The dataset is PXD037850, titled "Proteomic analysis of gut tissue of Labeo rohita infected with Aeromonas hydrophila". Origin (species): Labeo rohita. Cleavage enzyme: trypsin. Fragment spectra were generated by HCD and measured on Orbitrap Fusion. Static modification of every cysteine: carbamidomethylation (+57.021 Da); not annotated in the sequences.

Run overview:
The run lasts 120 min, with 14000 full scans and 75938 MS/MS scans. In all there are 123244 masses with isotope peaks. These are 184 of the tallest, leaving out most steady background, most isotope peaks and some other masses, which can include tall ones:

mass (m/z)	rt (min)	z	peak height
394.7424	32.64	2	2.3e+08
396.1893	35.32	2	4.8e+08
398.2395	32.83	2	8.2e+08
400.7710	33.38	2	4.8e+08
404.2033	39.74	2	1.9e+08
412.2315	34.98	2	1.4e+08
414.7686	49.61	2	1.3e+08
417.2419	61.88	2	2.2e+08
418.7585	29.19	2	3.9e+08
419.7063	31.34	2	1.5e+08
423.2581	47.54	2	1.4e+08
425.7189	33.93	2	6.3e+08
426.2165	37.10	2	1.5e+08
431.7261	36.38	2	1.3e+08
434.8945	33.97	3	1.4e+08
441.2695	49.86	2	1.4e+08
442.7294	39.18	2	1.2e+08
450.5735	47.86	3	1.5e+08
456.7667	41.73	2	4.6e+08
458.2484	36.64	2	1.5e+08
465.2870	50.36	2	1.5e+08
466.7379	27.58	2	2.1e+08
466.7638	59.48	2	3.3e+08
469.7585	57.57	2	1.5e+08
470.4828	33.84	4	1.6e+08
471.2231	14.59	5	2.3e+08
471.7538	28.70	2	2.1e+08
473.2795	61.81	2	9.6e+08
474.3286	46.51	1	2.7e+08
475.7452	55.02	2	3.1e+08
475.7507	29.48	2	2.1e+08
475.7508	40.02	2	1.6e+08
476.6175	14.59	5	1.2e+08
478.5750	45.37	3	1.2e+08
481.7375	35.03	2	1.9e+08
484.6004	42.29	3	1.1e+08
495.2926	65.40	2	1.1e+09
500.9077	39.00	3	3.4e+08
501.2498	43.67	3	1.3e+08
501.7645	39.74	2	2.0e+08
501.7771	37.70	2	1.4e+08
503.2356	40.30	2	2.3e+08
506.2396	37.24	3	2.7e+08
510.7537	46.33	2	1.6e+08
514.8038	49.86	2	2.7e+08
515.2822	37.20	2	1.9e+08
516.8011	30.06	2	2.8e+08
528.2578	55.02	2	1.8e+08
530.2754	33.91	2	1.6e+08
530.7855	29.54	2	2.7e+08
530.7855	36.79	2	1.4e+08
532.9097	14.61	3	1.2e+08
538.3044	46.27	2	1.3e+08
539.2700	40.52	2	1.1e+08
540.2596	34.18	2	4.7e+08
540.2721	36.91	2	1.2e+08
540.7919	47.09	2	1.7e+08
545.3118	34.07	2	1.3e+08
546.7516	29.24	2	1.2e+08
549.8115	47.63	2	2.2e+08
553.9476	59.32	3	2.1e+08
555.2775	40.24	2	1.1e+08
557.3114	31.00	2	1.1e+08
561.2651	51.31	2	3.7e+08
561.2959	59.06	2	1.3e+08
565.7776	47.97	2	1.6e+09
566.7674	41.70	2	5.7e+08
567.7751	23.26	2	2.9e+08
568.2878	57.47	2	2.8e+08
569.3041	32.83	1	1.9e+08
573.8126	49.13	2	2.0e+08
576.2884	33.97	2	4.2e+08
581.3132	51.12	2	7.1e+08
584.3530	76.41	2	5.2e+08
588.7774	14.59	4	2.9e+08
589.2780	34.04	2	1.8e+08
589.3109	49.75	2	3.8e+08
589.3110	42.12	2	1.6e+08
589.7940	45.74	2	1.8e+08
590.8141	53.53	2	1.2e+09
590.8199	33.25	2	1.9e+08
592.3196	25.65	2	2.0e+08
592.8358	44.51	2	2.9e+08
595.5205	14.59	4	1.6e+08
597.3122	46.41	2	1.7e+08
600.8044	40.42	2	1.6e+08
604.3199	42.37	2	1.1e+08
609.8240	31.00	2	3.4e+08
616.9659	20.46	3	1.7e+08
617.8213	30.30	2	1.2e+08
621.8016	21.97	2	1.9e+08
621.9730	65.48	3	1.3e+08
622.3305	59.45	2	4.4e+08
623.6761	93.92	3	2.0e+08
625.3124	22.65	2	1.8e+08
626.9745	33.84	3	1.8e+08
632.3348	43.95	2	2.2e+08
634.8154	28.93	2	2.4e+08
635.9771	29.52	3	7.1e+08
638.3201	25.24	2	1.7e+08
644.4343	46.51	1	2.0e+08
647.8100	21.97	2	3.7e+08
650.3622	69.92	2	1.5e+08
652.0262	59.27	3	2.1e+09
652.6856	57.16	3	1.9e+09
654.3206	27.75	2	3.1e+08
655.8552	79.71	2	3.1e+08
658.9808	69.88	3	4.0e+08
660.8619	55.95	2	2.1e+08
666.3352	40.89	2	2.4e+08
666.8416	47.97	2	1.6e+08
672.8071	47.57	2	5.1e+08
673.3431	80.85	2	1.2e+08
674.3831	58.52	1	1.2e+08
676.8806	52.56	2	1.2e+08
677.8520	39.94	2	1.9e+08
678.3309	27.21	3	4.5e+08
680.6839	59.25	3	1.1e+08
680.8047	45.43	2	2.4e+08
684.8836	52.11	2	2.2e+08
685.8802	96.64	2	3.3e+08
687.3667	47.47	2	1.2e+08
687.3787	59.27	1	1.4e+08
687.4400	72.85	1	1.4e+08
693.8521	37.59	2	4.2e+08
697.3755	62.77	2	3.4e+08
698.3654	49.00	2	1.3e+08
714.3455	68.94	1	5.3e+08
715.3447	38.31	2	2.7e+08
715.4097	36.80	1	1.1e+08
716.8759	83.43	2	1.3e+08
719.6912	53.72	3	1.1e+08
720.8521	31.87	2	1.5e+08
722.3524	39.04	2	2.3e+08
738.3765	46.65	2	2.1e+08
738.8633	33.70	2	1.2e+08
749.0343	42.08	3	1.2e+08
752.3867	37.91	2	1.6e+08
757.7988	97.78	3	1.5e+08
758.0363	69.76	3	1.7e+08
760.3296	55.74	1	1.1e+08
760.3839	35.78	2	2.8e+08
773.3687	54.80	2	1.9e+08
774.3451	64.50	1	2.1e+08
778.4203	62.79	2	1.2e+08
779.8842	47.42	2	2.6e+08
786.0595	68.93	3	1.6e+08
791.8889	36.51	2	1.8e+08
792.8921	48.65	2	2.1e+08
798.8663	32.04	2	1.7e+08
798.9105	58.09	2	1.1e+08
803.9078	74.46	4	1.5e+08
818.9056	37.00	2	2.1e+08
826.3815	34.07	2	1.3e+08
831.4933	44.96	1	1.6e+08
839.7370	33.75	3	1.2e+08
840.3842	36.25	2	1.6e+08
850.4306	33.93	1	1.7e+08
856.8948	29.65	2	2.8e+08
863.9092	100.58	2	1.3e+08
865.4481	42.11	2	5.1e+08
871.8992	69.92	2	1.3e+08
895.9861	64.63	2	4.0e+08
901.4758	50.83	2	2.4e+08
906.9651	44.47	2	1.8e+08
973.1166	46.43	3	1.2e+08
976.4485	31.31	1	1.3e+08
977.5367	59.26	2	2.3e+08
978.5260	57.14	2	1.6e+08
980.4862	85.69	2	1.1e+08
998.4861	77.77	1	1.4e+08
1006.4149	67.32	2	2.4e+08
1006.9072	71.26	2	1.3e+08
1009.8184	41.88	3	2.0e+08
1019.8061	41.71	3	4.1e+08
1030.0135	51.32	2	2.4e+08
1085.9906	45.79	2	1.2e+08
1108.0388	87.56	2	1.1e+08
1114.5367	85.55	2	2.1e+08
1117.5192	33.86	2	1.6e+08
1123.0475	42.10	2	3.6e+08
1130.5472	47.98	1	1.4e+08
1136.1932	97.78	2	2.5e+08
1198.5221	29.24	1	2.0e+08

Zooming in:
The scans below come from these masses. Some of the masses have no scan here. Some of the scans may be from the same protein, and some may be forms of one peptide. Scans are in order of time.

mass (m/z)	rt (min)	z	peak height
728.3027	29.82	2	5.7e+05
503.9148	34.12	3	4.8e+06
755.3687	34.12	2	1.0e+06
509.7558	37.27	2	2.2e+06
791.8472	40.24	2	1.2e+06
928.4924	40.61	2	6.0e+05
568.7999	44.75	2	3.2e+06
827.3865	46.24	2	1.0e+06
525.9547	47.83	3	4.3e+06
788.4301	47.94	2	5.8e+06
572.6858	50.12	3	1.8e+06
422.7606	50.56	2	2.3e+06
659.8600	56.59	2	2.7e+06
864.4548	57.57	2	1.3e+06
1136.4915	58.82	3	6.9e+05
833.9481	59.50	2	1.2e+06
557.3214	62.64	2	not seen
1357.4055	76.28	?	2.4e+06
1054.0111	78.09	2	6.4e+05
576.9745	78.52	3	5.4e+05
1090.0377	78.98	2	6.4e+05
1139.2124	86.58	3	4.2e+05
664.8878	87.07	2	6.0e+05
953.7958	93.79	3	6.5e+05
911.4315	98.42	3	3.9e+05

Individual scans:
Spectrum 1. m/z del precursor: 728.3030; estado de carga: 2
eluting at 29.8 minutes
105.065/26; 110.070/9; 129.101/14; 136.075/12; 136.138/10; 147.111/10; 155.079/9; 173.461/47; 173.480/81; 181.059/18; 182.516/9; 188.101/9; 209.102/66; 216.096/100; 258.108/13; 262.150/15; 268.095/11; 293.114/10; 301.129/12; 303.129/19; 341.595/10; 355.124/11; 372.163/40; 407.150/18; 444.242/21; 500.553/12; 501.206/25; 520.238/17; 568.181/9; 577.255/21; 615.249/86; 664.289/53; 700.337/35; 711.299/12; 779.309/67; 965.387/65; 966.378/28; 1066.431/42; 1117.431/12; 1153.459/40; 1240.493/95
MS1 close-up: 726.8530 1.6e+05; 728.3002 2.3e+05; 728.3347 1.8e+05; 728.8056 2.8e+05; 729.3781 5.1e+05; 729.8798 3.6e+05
Fragment matches: 188.101 [a2]; 216.096 [b2]; 262.150 [y2]; 303.129 [b3]; 520.238 [y4]; 577.255 [y5]; 664.289 [y6]; 779.309 [y7]; 965.387 [y8]; 1066.431 [y9]; 1153.459 [y10]; 1240.493 [y11]
Leading candidate: SQSSTWDSGEESR - firm
From: Echinoderm microtubule-associated protein-like 4 (H4Q32_008935, A0ABQ8M5V8)

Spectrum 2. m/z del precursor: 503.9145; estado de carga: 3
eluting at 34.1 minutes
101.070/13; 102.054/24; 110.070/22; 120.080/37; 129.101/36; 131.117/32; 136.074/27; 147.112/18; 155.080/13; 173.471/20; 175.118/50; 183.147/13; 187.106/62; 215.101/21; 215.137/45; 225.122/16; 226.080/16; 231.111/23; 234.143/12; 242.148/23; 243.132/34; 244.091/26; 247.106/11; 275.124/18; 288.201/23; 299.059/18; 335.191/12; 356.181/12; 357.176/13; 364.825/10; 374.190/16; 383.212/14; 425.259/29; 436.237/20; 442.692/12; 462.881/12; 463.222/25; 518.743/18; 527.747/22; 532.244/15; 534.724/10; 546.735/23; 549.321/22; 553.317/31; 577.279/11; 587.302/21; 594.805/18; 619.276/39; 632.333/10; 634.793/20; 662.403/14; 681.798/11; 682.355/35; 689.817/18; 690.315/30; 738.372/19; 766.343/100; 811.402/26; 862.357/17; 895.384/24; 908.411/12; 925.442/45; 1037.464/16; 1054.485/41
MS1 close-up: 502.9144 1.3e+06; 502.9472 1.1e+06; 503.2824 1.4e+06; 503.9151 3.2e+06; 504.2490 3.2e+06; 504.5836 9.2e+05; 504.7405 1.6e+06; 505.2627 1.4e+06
Fragment matches: 101.070 [Imm-Q]; 102.054 [Imm-E]; 110.070 [Imm-H]; 175.118 [y1]; 225.122 [b2-NH3]; 242.148 [b2]; 288.201 [y2]; 357.176 [b3]; 425.259 [y3]; 463.222 [y7^2+]; 518.743 [y8-H2O^2+]; 527.747 [y8^2+]; 553.317 [y4]; 577.279 [y9^2+]; 634.793 [y10^2+]; 682.355 [y5]; 689.817 [y11-H2O^2+]; 690.315 [y11-NH3^2+]; 811.402 [y6]; 908.411 [y7-NH3]; 925.442 [y7]; 1037.464 [y8-NH3]; 1054.485 [y8]
Leading candidate: IQDVENEEQHLR - firm
From: Sorting nexin-1 (H4Q32_018686, A0ABQ8LDV5)
Likely co-fragmented peptide: LEFSQNDR (2+, m/z 504.74): 243.132 [b2]; 532.244 [y4]; 619.276 [y5]; 766.343 [y6]; 895.384 [y7]

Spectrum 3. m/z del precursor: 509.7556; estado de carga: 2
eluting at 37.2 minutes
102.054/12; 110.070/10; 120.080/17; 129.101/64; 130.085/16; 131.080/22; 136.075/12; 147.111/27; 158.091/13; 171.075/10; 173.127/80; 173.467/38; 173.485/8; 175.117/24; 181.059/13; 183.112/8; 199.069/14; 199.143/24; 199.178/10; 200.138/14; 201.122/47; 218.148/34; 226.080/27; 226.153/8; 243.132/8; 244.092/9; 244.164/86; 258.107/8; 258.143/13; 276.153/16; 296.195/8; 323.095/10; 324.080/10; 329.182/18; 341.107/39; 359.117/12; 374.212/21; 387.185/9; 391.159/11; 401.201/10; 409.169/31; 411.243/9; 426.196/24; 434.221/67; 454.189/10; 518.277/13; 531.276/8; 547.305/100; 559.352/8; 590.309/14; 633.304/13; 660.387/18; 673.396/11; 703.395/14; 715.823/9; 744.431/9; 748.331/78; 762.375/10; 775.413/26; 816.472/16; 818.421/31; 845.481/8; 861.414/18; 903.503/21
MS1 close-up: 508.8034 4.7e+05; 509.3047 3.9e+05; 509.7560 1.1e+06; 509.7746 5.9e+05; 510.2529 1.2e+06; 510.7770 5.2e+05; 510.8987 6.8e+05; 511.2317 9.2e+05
Fragment matches: 102.054 [a1]; 129.101 [y1-H2O]; 130.085 [y1-NH3]; 147.111 [y1]; 200.138 [y2-H2O]; 201.122 [y2-NH3]; 218.148 [y2]; 226.080 [b2-H2O]; 244.092 [b2]; 329.182 [y3-H2O]; 341.107 [b3-H2O]; 359.117 [b3]; 401.201 [int ISEA]; 434.221 [y4]; 454.189 [b4-H2O]; 547.305 [y5]; 660.387 [y6]; 775.413 [y7]
Leading candidate: ENDIISEAK - firm
From: Alpha-1,3-mannosyl-glyco 4-beta-N-acetylglucosaminyltransferase B-like protein (ROHU_029517, A0A498LVP1)

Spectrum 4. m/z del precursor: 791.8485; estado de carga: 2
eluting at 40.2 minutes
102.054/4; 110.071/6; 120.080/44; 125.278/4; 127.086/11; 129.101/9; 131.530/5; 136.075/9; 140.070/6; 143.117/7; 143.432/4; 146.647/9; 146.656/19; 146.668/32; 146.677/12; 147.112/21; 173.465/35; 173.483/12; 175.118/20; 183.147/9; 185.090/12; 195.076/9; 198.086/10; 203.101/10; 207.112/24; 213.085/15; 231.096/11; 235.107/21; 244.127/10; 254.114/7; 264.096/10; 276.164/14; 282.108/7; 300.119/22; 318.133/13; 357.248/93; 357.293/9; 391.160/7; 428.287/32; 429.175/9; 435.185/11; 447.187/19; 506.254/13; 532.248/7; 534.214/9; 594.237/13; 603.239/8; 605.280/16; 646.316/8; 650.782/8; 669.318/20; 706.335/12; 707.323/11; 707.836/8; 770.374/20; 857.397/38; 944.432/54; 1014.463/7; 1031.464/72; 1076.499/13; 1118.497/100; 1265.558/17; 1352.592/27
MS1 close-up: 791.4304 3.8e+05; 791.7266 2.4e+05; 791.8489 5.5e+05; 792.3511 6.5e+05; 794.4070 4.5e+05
Fragment matches: 102.054 [a1]; 120.080 [Imm-F]; 136.075 [Imm-Y]; 175.118 [y1]; 203.101 [a2]; 207.112 [int SF-CO]; 213.085 [b2-H2O]; 231.096 [b2]; 235.107 [int SF]; 276.164 [y2]; 300.119 [b3-H2O]; 318.133 [b3]; 447.187 [b4-H2O]; 506.254 [y4]; 534.214 [b5-H2O]; 669.318 [y5]; 770.374 [y6]; 857.397 [y7]; 944.432 [y8]; 1031.464 [y9]; 1118.497 [y10]; 1265.558 [y11]; 1352.592 [y12]
Leading candidate: ETSFSSSSTYTETR - firm
From: Lamina-associated polypeptide 2-like isoform X3 (ROHU_026594, A0A498MLA5)

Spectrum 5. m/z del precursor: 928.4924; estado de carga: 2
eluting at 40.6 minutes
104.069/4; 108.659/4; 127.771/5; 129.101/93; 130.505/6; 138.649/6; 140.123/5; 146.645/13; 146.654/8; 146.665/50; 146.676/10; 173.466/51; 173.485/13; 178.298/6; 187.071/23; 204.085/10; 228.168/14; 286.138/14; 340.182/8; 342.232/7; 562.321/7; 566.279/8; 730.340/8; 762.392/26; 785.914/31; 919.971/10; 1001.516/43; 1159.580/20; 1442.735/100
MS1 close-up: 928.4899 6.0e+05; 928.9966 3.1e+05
Fragment matches: 129.101 [y1-H2O]; 187.071 [b2]; 228.168 [int VK]; 286.138 [b3]; 566.279 [y6]; 762.392 [y8]; 785.914 [y17^2+]; 919.971 [parent-NH3^2+]; 1001.516 [y11]; 1159.580 [y13]; 1442.735 [y16]
Leading candidate: DAVKPSVSAPAAPVASSSSK - good
From: Sorting nexin-1 (H4Q32_018686, A0ABQ8LDV5)

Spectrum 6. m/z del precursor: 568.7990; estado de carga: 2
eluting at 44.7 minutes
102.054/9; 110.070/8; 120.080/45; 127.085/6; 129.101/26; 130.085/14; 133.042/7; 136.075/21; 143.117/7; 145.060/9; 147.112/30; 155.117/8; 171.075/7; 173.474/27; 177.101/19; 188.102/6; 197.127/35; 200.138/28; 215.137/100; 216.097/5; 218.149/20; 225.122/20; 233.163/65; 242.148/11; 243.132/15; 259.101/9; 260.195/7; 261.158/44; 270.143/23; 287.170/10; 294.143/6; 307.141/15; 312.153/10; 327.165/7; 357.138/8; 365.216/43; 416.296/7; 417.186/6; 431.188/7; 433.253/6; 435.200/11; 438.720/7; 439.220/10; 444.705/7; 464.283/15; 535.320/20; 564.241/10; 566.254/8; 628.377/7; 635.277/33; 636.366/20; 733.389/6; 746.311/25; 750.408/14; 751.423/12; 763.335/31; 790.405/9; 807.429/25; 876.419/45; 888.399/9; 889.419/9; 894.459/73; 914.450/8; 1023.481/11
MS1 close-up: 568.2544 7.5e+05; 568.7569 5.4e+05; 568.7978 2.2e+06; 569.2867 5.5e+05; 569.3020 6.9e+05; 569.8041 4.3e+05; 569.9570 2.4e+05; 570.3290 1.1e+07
Fragment matches: 102.054 [a1]; 120.080 [Imm-F]; 129.101 [y1-H2O]; 130.085 [y1-NH3]; 145.060 [int SG]; 147.112 [y1]; 188.102 [int NT-CO]; 200.138 [y2-H2O]; 215.137 [a2]; 216.097 [int NT]; 218.149 [y2]; 225.122 [b2-H2O]; 243.132 [b2]; 259.101 [int SGN]; 312.153 [b3-H2O]; 365.216 [y3]; 439.220 [y9-NH3^2+]; 464.283 [y4]; 535.320 [y5]; 636.366 [y6]; 750.408 [y7]; 790.405 [y8-NH3]; 807.429 [y8]; 894.459 [y9]
Leading candidate: ELSGNTAVFAK - firm
From: Sorting nexin-1 (H4Q32_018686, A0ABQ8LDV5)

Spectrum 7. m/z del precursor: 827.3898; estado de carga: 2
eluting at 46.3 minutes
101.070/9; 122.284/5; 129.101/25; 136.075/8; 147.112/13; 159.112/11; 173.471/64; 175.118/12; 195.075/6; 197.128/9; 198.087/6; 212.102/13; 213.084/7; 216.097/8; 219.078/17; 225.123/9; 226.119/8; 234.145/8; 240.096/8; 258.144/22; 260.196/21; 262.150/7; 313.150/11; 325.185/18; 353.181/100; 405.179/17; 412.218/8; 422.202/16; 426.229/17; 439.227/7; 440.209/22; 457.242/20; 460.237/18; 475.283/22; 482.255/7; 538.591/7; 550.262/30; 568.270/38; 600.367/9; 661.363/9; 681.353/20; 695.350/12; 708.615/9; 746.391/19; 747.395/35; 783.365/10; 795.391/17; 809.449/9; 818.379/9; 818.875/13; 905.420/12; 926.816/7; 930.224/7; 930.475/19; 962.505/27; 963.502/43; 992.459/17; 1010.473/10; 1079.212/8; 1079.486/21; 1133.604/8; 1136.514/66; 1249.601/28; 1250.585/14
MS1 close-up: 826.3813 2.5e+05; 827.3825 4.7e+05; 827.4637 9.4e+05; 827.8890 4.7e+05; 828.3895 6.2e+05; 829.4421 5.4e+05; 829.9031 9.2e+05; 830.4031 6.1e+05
Fragment matches: 159.112 [a2]; 175.118 [y1]; 258.144 [b3]; 262.150 [y2]; 405.179 [b4]; 661.363 [y6]; 795.391 [parent-CH4SO^2+]; 818.379 [parent-H2O^2+]; 818.875 [parent-NH3^2+]; 905.420 [y8]; 992.459 [y9]; 1079.486 [y10]; 1136.514 [y11]; 1249.601 [y12]
Leading candidate: SVAM(ox)LGSSEDNTALSR - firm
From: Sorting nexin-1 (H4Q32_018686, A0ABQ8LDV5)

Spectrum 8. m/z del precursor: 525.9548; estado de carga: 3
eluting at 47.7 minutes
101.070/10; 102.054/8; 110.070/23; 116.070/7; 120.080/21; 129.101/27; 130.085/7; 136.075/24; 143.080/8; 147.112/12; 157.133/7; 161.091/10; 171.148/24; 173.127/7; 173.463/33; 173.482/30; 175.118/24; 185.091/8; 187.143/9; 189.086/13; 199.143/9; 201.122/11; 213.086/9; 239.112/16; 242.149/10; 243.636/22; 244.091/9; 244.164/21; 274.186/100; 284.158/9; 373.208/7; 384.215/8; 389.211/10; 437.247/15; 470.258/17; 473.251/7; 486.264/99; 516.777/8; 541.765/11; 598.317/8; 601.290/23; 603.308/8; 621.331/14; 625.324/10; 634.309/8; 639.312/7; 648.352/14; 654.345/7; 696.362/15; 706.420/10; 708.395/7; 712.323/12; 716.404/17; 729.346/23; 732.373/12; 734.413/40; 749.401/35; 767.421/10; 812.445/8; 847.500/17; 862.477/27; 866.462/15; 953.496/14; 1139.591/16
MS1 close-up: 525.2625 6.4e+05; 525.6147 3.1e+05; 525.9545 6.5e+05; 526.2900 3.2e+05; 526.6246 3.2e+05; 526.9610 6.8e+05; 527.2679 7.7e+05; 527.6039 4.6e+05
Fragment matches: 101.070 [Imm-Q]; 110.070 [Imm-H]; 171.148 [a2]; 173.127 [int VT-CO]; 175.118 [y1]; 185.091 [int PS]; 199.143 [b2]; 201.122 [int VT]; 213.086 [int DP]; 239.112 [int TH]; 242.149 [int LQ]; 243.636 [y4^2+]; 244.091 [int QD]; 274.186 [y2]; 389.211 [y3]; 437.247 [b4]; 470.258 [int LLQD]; 486.264 [y4]; 601.290 [y5]; 621.331 [b6]; 654.345 [int PSLLQD]; 706.420 [a7]; 712.323 [y6-NH3]; 716.404 [b7-H2O]; 729.346 [y6]; 734.413 [b7]; 847.500 [b8]; 1139.591 [y10]
Leading candidate: VVTHPSLLQDPDVR - firm
From: Sorting nexin-1 (H4Q32_018686, A0ABQ8LDV5)

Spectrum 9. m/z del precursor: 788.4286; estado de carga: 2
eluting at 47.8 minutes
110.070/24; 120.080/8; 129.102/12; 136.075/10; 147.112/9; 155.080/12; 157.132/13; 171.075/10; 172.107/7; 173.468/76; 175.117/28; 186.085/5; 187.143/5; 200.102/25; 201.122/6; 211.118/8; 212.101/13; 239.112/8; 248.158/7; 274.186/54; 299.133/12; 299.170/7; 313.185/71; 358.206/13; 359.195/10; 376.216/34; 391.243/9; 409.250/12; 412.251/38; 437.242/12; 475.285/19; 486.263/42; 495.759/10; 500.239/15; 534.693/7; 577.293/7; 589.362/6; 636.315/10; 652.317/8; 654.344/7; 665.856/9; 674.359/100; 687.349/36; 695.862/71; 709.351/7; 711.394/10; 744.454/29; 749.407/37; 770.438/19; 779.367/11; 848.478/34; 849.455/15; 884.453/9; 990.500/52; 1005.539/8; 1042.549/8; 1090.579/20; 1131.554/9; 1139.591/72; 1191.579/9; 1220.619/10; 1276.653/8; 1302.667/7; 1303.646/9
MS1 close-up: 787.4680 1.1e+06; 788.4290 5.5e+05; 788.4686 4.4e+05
Same neutral mass as scan 8, at another charge and at about the same time. Recurring here: that scan's b4, y1, y2, y4 and y10.
Fragment matches: 110.070 [Imm-H]; 175.117 [y1]; 274.186 [y2]; 409.250 [a4]; 437.242 [b4]; 486.263 [y4]; 654.344 [int PSLLQD]; 1042.549 [y9]; 1090.579 [b10]; 1139.591 [y10]; 1276.653 [y11]; 1302.667 [b12]
Leading candidate: VVTHPSLLQDPDVR - good
From: Sorting nexin-1 (H4Q32_018686, A0ABQ8LDV5)

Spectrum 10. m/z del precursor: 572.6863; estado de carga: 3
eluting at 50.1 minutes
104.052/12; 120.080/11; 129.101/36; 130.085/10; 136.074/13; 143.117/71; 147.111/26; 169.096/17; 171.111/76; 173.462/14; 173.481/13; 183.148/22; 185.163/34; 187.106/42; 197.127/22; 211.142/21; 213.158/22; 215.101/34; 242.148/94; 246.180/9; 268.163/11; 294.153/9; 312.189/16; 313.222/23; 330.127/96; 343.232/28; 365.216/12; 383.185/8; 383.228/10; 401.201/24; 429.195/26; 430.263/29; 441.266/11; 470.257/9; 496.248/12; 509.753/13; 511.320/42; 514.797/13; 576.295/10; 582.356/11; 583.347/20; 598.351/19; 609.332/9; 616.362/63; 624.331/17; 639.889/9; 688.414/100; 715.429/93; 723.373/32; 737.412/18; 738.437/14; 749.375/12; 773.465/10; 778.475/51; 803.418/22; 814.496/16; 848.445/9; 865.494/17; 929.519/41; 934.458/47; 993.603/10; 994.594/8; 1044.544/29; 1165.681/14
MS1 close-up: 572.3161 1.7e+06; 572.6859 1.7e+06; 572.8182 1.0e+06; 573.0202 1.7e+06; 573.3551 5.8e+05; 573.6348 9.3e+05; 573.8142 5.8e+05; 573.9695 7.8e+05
Fragment matches: 129.101 [y1-H2O]; 130.085 [y1-NH3]; 143.117 [a2]; 147.111 [y1]; 171.111 [b2]; 242.148 [b3]; 246.180 [y2]; 268.163 [int AVP]; 312.189 [int PLT]; 365.216 [int PVAP]; 383.228 [int PLTA]; 470.257 [int PLTAS]; 511.320 [y5]; 582.356 [y6]; 583.347 [y12^2+]; 598.351 [int PLTASK]; 639.889 [y13^2+]; 688.414 [y14^2+]; 773.465 [y16^2+]; 778.475 [y8]; 993.603 [y10]; 1165.681 [y12]
Leading candidate: VAAVPLTASKPVAPPAVK - firm
From: Lamina-associated polypeptide 2-like isoform X3 (ROHU_026594, A0A498MLA5)

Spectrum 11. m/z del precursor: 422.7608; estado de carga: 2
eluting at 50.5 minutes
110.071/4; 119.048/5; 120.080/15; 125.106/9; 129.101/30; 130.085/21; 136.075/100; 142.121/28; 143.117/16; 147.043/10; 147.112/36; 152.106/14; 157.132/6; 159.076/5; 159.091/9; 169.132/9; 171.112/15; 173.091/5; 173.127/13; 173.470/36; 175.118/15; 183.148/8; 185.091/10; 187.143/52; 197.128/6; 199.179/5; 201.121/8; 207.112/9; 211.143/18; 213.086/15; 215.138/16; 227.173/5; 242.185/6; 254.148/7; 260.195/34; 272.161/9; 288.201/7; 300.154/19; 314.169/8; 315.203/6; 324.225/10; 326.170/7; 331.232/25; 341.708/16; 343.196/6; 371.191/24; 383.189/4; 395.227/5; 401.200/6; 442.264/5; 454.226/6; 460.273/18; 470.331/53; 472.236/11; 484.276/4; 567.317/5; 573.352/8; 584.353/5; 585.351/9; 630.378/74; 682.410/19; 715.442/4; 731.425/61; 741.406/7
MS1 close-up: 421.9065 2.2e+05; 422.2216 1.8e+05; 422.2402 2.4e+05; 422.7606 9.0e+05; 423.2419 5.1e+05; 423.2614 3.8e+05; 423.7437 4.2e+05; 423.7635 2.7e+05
Fragment matches: 129.101 [y1-H2O]; 130.085 [y1-NH3]; 147.112 [y1]; 187.143 [a2]; 197.128 [b2-H2O]; 215.138 [b2]; 242.185 [y2-H2O]; 254.148 [b3-H2O]; 260.195 [y2]; 272.161 [b3]; 300.154 [int GLE]; 314.169 [int LEA]; 331.232 [y3]; 371.191 [int GLEA]; 401.200 [int TGLE]; 442.264 [y4-H2O]; 460.273 [y4]; 573.352 [y5]; 630.378 [y6]; 731.425 [y7]
Leading candidate: LTGLEALK - firm
From: T-complex protein 1 subunit epsilon (H4Q32_020251, A0ABQ8LF92)

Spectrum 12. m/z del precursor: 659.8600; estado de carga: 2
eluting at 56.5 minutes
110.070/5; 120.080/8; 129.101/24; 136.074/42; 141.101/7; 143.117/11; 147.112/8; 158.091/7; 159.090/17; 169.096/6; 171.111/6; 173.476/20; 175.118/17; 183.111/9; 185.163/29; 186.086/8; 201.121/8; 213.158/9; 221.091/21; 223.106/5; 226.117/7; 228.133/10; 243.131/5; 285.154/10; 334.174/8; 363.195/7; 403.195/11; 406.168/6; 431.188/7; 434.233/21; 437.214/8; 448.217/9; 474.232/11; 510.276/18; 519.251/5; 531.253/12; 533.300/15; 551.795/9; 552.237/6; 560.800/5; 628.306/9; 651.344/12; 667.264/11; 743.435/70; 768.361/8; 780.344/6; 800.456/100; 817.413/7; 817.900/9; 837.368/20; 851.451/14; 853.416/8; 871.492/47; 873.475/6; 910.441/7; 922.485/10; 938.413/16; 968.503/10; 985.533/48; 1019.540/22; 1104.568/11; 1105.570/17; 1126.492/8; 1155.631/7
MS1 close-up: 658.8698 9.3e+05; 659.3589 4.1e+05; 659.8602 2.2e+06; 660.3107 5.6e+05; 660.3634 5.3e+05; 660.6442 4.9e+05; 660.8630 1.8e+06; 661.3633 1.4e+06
Fragment matches: 136.074 [Imm-Y]; 143.117 [int GL-CO]; 158.091 [y1-NH3]; 171.111 [int GL]; 175.118 [y1]; 185.163 [int IV-CO]; 186.086 [int NA]; 213.158 [int IV]; 221.091 [b2]; 226.117 [int AGP]; 228.133 [int LN]; 285.154 [int GLN]; 334.174 [b3]; 363.195 [y3]; 431.188 [b4-NH3]; 434.233 [y4]; 448.217 [b4]; 519.251 [b5]; 533.300 [y5]; 651.344 [parent-NH3^2+]; 743.435 [y7]; 800.456 [y8]; 871.492 [y9]; 968.503 [y10-NH3]; 985.533 [y10]; 1155.631 [y12]
Leading candidate: YGLNAGPIVASTR - firm
From: Lamina-associated polypeptide 2-like isoform X3 (ROHU_026594, A0A498MLA5)

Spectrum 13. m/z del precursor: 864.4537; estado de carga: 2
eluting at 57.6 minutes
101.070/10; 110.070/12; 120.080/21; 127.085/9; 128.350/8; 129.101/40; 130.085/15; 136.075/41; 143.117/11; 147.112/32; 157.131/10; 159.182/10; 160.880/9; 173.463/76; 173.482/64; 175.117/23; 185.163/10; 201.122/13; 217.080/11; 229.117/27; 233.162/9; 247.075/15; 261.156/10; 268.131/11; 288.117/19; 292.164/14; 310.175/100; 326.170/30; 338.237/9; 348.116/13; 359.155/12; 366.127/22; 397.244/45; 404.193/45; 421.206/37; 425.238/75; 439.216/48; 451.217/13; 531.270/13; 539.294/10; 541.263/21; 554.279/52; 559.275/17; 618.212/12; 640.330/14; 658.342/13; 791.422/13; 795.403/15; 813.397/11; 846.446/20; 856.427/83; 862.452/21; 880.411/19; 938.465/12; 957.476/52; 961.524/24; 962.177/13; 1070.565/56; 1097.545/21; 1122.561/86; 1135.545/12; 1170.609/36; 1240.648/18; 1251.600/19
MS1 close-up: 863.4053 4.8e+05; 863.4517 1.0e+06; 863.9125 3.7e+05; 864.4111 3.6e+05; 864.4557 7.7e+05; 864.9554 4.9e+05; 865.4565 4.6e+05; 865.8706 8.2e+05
Fragment matches: 129.101 [y1-H2O]; 130.085 [y1-NH3]; 147.112 [y1]; 201.122 [b2]; 288.117 [int TGE]; 359.155 [int TGEA]; 404.193 [y3]; 531.270 [a6]; 541.263 [b6-H2O]; 559.275 [b6]; 640.330 [b7-H2O]; 658.342 [b7]; 856.427 [y8]; 957.476 [y9]; 1070.565 [y10]; 1240.648 [y12]
Leading candidate: VTTGEAVLTPAGNLPCK - firm
From: Poly [ADP-ribose] polymerase 9 (ROHU_018811, A0A498NB28)

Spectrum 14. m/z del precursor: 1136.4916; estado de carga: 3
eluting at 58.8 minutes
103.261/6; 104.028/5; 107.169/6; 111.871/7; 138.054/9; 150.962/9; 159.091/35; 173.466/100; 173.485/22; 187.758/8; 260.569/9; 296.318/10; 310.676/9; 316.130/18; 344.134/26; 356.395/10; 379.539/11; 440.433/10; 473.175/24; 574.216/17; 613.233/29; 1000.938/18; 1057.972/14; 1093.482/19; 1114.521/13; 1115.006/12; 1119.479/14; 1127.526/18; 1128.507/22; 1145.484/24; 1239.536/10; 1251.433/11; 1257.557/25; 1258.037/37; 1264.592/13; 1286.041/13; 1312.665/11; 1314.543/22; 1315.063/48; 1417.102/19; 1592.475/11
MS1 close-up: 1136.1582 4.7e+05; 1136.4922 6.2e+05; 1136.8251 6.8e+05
Fragment matches: none made
Leading candidate: no confident match

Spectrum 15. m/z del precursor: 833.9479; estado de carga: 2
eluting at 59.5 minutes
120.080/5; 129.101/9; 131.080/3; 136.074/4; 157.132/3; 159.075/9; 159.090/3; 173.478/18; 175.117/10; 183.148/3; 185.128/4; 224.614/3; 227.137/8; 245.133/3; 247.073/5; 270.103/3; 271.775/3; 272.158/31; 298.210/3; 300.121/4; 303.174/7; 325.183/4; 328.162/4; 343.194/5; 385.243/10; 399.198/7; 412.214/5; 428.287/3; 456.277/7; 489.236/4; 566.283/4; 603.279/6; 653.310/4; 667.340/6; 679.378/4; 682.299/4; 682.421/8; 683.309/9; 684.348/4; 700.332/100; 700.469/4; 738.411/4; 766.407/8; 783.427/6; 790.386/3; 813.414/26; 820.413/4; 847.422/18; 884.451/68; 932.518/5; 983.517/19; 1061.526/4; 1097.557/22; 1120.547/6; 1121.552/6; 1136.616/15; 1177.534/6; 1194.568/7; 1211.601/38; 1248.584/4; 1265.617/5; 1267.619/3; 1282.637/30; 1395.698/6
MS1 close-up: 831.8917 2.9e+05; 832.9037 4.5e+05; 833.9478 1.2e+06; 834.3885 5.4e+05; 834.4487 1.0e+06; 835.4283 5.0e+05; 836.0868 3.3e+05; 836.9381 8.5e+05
Fragment matches: 131.080 [a2]; 157.132 [int AL-CO]; 159.075 [b2]; 175.117 [y1]; 185.128 [int AL]; 272.158 [b3]; 298.210 [int ALL]; 303.174 [y2]; 325.183 [int LPN]; 385.243 [b4]; 399.198 [int ANNV]; 456.277 [b5]; 489.236 [y4]; 603.279 [y5]; 667.340 [b7-NH3]; 683.309 [y6-NH3]; 700.332 [y6]; 766.407 [b8-NH3]; 783.427 [b8]; 813.414 [y7]; 884.451 [y8]; 983.517 [y9]; 1097.557 [y10]; 1194.568 [y11-NH3]; 1211.601 [y11]; 1265.617 [y12-NH3]; 1282.637 [y12]
Leading candidate: SALLANNVALPNGEQR - firm
From: Lamina-associated polypeptide 2-like isoform X3 (ROHU_026594, A0A498MLA5)

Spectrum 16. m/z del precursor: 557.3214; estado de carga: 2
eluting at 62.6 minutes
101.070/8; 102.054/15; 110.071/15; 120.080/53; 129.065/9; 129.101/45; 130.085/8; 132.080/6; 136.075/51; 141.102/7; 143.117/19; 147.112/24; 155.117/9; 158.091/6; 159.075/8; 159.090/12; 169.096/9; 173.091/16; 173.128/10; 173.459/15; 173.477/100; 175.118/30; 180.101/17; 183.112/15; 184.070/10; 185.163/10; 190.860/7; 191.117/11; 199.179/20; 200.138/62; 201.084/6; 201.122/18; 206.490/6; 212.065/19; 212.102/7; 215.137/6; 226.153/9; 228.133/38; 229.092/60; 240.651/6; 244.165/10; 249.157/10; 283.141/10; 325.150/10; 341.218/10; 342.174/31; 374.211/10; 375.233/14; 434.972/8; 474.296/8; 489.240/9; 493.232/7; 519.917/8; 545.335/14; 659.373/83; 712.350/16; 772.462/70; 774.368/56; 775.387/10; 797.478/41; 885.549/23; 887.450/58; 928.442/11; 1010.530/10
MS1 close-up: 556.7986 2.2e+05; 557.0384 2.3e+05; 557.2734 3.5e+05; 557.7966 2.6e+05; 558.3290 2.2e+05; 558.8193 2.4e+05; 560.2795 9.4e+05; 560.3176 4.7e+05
Fragment matches: 158.091 [y1-NH3]; 175.118 [y1]; 212.065 [b2-NH3]; 229.092 [b2]; 325.150 [b3-NH3]; 341.218 [int NLI]; 342.174 [b3]; 375.233 [y3]; 474.296 [y4]; 545.335 [y5]; 659.373 [y6]; 772.462 [y7]; 885.549 [y8]
Leading candidate: NNLINAVISR - firm
From: 1-phosphatidylinositol-5-phosphate 4-kinase (ROHU_031131, A0A498LNL7)

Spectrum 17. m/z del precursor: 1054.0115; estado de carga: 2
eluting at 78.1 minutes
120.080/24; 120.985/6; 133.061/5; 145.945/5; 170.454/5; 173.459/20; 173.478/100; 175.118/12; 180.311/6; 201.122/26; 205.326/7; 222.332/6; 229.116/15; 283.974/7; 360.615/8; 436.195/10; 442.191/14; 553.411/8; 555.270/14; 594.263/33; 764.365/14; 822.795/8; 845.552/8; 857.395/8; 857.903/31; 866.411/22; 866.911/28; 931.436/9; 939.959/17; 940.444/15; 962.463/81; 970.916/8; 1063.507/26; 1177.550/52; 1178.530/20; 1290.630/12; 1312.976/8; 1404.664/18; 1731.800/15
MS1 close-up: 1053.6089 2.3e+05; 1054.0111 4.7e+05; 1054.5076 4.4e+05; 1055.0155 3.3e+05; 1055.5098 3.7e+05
Fragment matches: 120.080 [Imm-F]; 175.118 [y1]; 201.122 [a2]; 229.116 [b2]; 436.195 [y3]; 442.191 [int PTEN]; 555.270 [int PTENL]; 594.263 [y5]; 764.365 [y7]; 857.395 [y16-H2O^2+]; 857.903 [y16-NH3^2+]; 866.411 [y16^2+]; 866.911 [y16^2+ iso1]; 931.436 [y17-NH3^2+]; 939.959 [y17^2+]; 962.463 [y9]; 1063.507 [y10]; 1177.550 [y11]; 1290.630 [y12]; 1404.664 [y13]; 1731.800 [y16]
Leading candidate: DIFPTENLNTPTGISATCR - firm
From: Lamina-associated polypeptide 2-like isoform X3 (ROHU_026594, A0A498MLA5)

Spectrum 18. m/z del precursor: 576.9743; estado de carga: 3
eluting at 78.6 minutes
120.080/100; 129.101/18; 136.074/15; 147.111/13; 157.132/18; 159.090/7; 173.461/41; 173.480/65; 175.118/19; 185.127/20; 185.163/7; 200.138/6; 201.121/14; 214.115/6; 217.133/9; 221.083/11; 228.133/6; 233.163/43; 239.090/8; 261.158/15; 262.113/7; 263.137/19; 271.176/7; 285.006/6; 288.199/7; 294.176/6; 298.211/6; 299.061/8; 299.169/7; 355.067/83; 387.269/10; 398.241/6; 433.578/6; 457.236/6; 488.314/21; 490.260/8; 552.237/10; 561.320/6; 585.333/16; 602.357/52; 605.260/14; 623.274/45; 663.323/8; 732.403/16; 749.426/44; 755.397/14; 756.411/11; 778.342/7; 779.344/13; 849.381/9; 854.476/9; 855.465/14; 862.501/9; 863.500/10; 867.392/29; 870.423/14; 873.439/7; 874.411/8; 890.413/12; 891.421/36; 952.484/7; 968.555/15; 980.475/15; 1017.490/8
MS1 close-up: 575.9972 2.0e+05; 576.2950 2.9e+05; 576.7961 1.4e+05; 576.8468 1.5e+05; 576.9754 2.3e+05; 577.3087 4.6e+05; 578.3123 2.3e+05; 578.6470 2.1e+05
Fragment matches: 120.080 [Imm-F]; 175.118 [y1]; 201.121 [a2]; 271.176 [y2-NH3]; 288.199 [y2]; 387.269 [y3]; 488.314 [y4]; 552.237 [b5]; 585.333 [y5-NH3]; 602.357 [y5]; 605.260 [b6-H2O]; 623.274 [b6]; 732.403 [y6-NH3]; 749.426 [y6]; 849.381 [b8-H2O]; 862.501 [y7]; 863.500 [y7 iso1]; 867.392 [b8]; 952.484 [a9]; 980.475 [b9]
Leading candidate: EVDHAAPFLFNTVLR - firm
From: Poly [ADP-ribose] polymerase 9 (ROHU_018811, A0A498NB28)

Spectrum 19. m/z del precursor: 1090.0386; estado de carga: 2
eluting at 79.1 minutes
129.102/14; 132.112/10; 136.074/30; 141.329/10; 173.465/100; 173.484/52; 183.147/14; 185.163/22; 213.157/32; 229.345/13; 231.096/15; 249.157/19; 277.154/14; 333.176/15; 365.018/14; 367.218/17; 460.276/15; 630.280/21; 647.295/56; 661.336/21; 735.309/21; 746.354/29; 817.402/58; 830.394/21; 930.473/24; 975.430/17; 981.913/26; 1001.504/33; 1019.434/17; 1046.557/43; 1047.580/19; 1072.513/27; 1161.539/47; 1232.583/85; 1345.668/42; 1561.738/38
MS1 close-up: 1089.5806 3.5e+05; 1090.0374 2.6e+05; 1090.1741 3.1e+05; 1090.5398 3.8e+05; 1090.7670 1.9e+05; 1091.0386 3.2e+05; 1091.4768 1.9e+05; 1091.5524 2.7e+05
Fragment matches: 129.102 [y1-H2O]; 136.074 [Imm-Y]; 185.163 [a2]; 213.157 [b2]; 333.176 [y3]; 630.280 [y6-NH3]; 647.295 [y6]; 746.354 [y7]; 817.402 [y8]; 930.473 [y9]; 975.430 [y20-NH3^2+]; 1001.504 [y10]; 1161.539 [y11]; 1232.583 [y12]; 1345.668 [y13]; 1561.738 [y15]
Leading candidate: IVYGGGASEIACALAVNEAADK - good
From: T-complex protein 1 subunit epsilon (H4Q32_020251, A0ABQ8LF92)

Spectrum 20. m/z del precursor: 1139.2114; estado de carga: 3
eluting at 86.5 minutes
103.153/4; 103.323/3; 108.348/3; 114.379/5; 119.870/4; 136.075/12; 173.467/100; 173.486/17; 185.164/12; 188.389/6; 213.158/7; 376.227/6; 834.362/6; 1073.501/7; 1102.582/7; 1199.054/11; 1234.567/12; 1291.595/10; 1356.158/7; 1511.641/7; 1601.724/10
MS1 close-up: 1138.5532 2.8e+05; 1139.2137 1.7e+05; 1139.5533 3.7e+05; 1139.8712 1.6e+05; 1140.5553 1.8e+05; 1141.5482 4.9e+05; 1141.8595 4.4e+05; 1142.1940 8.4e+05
Fragment matches: 136.075 [Imm-Y]; 185.164 [a2]; 213.158 [b2]; 376.227 [b3]; 1199.054 [y21^2+]; 1234.567 [y22^2+]; 1601.724 [y30^2+]
Leading candidate: IVYGGGASEIACALAVNEAADKCPSLEQYAMR with an M+1 precursor - tentative
From: T-complex protein 1 subunit epsilon (H4Q32_020251, A0ABQ8LF92), if the peptide is right

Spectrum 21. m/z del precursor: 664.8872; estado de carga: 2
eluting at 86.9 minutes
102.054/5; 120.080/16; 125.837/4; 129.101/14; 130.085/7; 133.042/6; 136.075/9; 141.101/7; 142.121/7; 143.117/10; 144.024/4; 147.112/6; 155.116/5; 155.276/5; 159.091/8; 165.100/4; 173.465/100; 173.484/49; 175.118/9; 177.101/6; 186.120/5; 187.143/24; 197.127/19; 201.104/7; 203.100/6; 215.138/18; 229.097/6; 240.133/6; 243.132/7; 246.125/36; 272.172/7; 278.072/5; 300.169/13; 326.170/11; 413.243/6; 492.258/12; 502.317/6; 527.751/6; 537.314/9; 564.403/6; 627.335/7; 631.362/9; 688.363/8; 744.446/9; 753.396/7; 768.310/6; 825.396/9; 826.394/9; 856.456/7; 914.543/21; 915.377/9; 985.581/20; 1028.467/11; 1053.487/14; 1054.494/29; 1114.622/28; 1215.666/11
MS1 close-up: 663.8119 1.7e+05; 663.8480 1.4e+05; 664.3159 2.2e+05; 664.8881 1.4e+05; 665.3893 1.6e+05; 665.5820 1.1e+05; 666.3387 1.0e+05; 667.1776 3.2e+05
Fragment matches: 102.054 [Imm-E]; 129.101 [y1-H2O]; 130.085 [y1-NH3]; 147.112 [y1]; 187.143 [a2]; 197.127 [b2-H2O]; 215.138 [b2]; 326.170 [b3-H2O]; 502.317 [y4]; 631.362 [y5]; 744.446 [y6]; 914.543 [y8]; 985.581 [y9]; 1114.622 [y10]; 1215.666 [y11]
Leading candidate: ITEAGLIEILEK - firm
From: Programmed cell death protein 5 (ROHU_007885, A0A498MM36)

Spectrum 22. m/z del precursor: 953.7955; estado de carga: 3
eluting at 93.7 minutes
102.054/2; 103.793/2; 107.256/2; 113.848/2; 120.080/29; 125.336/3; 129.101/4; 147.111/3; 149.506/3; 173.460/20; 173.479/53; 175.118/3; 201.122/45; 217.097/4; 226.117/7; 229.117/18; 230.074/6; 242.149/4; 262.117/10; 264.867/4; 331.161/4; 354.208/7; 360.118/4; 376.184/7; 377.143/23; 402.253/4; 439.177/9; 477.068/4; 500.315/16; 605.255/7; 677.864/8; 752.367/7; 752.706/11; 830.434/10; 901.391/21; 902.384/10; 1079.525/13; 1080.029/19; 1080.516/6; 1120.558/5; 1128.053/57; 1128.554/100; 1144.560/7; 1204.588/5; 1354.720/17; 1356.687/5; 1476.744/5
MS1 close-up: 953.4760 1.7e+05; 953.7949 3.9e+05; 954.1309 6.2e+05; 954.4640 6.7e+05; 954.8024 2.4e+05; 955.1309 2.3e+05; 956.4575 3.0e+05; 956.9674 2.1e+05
Fragment matches: 102.054 [Imm-E]; 120.080 [Imm-F]; 129.101 [y1-H2O]; 147.111 [y1]; 201.122 [a2]; 229.117 [b2]; 242.149 [y4-NH3^2+]; 354.208 [int PQK]; 376.184 [b3]; 377.143 [int FND]; 439.177 [int DPPE]; 500.315 [y4]; 605.255 [b5]; 677.864 [y12^2+]; 830.434 [y7]; 1079.525 [y19^2+]; 1080.029 [y19^2+ iso1]; 1128.053 [y20^2+]; 1128.554 [y20^2+ iso1]; 1354.720 [y12]
Leading candidate: DIFNDPPEDIFSDPLSNINSEPQKK - good
From: Sorting nexin-1 (H4Q32_018686, A0ABQ8LDV5)

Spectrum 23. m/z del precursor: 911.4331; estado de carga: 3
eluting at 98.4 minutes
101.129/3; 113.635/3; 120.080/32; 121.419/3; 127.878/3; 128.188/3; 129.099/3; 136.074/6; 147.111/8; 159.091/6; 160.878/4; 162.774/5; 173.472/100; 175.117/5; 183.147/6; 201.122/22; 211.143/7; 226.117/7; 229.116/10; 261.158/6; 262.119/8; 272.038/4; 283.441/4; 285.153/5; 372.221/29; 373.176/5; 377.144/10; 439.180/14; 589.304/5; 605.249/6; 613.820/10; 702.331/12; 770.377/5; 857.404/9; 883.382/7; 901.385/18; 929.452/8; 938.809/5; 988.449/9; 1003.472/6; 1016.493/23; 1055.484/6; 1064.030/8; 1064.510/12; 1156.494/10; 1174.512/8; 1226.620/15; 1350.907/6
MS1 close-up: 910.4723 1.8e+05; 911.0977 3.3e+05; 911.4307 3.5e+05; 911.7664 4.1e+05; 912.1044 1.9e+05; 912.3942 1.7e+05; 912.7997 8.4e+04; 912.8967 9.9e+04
Fragment matches: 120.080 [Imm-F]; 129.099 [y1-H2O]; 147.111 [y1]; 201.122 [a2]; 229.116 [b2]; 372.221 [y3]; 377.144 [int FND]; 439.180 [int DPPE]; 605.249 [b5]; 613.820 [y11^2+]; 702.331 [y6]; 929.452 [y8]; 1016.493 [y9]; 1055.484 [y19-NH3^2+]; 1156.494 [b10]; 1226.620 [y11]
Leading candidate: DIFNDPPEDIFSDPLSNINSEPQK with an M+1 precursor - good
From: Sorting nexin-1 (H4Q32_018686, A0ABQ8LDV5)

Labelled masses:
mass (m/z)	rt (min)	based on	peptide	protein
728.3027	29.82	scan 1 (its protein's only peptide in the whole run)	SQSSTWDSGEESR	Echinoderm microtubule-associated protein-like 4 (A0ABQ8M5V8) (rests on one peptide)
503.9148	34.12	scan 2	IQDVENEEQHLR	Sorting nexin-1 (A0ABQ8LDV5)
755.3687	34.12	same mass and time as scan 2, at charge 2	IQDVENEEQHLR	Sorting nexin-1 (A0ABQ8LDV5)
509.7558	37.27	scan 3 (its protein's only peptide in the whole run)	ENDIISEAK	Alpha-1,3-mannosyl-glyco 4-beta-N-acetylglucosaminyltransferase B-like protein (A0A498LVP1) (rests on one peptide)
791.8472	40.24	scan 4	ETSFSSSSTYTETR	Lamina-associated polypeptide 2-like isoform X3 (A0A498MLA5)
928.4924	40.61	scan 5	DAVKPSVSAPAAPVASSSSK	Sorting nexin-1 (A0ABQ8LDV5)
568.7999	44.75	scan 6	ELSGNTAVFAK	Sorting nexin-1 (A0ABQ8LDV5)
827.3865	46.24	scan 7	SVAM(ox)LGSSEDNTALSR	Sorting nexin-1 (A0ABQ8LDV5)
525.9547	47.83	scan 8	VVTHPSLLQDPDVR	Sorting nexin-1 (A0ABQ8LDV5)
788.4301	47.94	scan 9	VVTHPSLLQDPDVR	Sorting nexin-1 (A0ABQ8LDV5)
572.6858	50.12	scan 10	VAAVPLTASKPVAPPAVK	Lamina-associated polypeptide 2-like isoform X3 (A0A498MLA5)
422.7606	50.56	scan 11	LTGLEALK	T-complex protein 1 subunit epsilon (A0ABQ8LF92)
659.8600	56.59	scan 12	YGLNAGPIVASTR	Lamina-associated polypeptide 2-like isoform X3 (A0A498MLA5)
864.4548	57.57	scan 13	VTTGEAVLTPAGNLPCK	Poly [ADP-ribose] polymerase 9 (A0A498NB28)
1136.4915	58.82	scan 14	unlabelled	-
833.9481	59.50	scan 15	SALLANNVALPNGEQR	Lamina-associated polypeptide 2-like isoform X3 (A0A498MLA5)
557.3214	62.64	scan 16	NNLINAVISR	1-phosphatidylinositol-5-phosphate 4-kinase (A0A498LNL7)
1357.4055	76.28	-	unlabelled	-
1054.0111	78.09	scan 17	DIFPTENLNTPTGISATCR	Lamina-associated polypeptide 2-like isoform X3 (A0A498MLA5)
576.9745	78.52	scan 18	EVDHAAPFLFNTVLR	Poly [ADP-ribose] polymerase 9 (A0A498NB28)
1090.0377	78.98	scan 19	IVYGGGASEIACALAVNEAADK	T-complex protein 1 subunit epsilon (A0ABQ8LF92)
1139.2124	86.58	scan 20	IVYGGGASEIACALAVNEAADKCPSLEQYAMR with an M+1 precursor (uncertain)	T-complex protein 1 subunit epsilon (A0ABQ8LF92), if the peptide is right
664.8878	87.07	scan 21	ITEAGLIEILEK	Programmed cell death protein 5 (A0A498MM36)
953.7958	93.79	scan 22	DIFNDPPEDIFSDPLSNINSEPQKK	Sorting nexin-1 (A0ABQ8LDV5)
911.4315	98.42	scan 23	DIFNDPPEDIFSDPLSNINSEPQK with an M+1 precursor	Sorting nexin-1 (A0ABQ8LDV5)

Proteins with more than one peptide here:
- Scans 2, 5, 6, 7, 8, 9, 22 and 23: 7 peptides of Sorting nexin-1 (H4Q32_018686, A0ABQ8LDV5). These scans cover residues 572-596, 780-799, 923-936, 987-998 and 1013-1039 of its 1237 residues.
- Scans 4, 10, 12, 15 and 17: 5 peptides of Lamina-associated polypeptide 2-like isoform X3 (ROHU_026594, A0A498MLA5). These scans cover residues 18-33, 110-122, 465-483, 512-525 and 530-547 of its 596 residues.
- Scans 11 and 19: 2 peptides of T-complex protein 1 subunit epsilon (H4Q32_020251, A0ABQ8LF92). These scans cover residues 28-35 and 418-439 of its 737 residues. Scan 20 may belong here too.
- Scans 13 and 18: 2 peptides of Poly [ADP-ribose] polymerase 9 (ROHU_018811, A0A498NB28). These scans cover residues 128-144 and 162-176 of its 623 residues.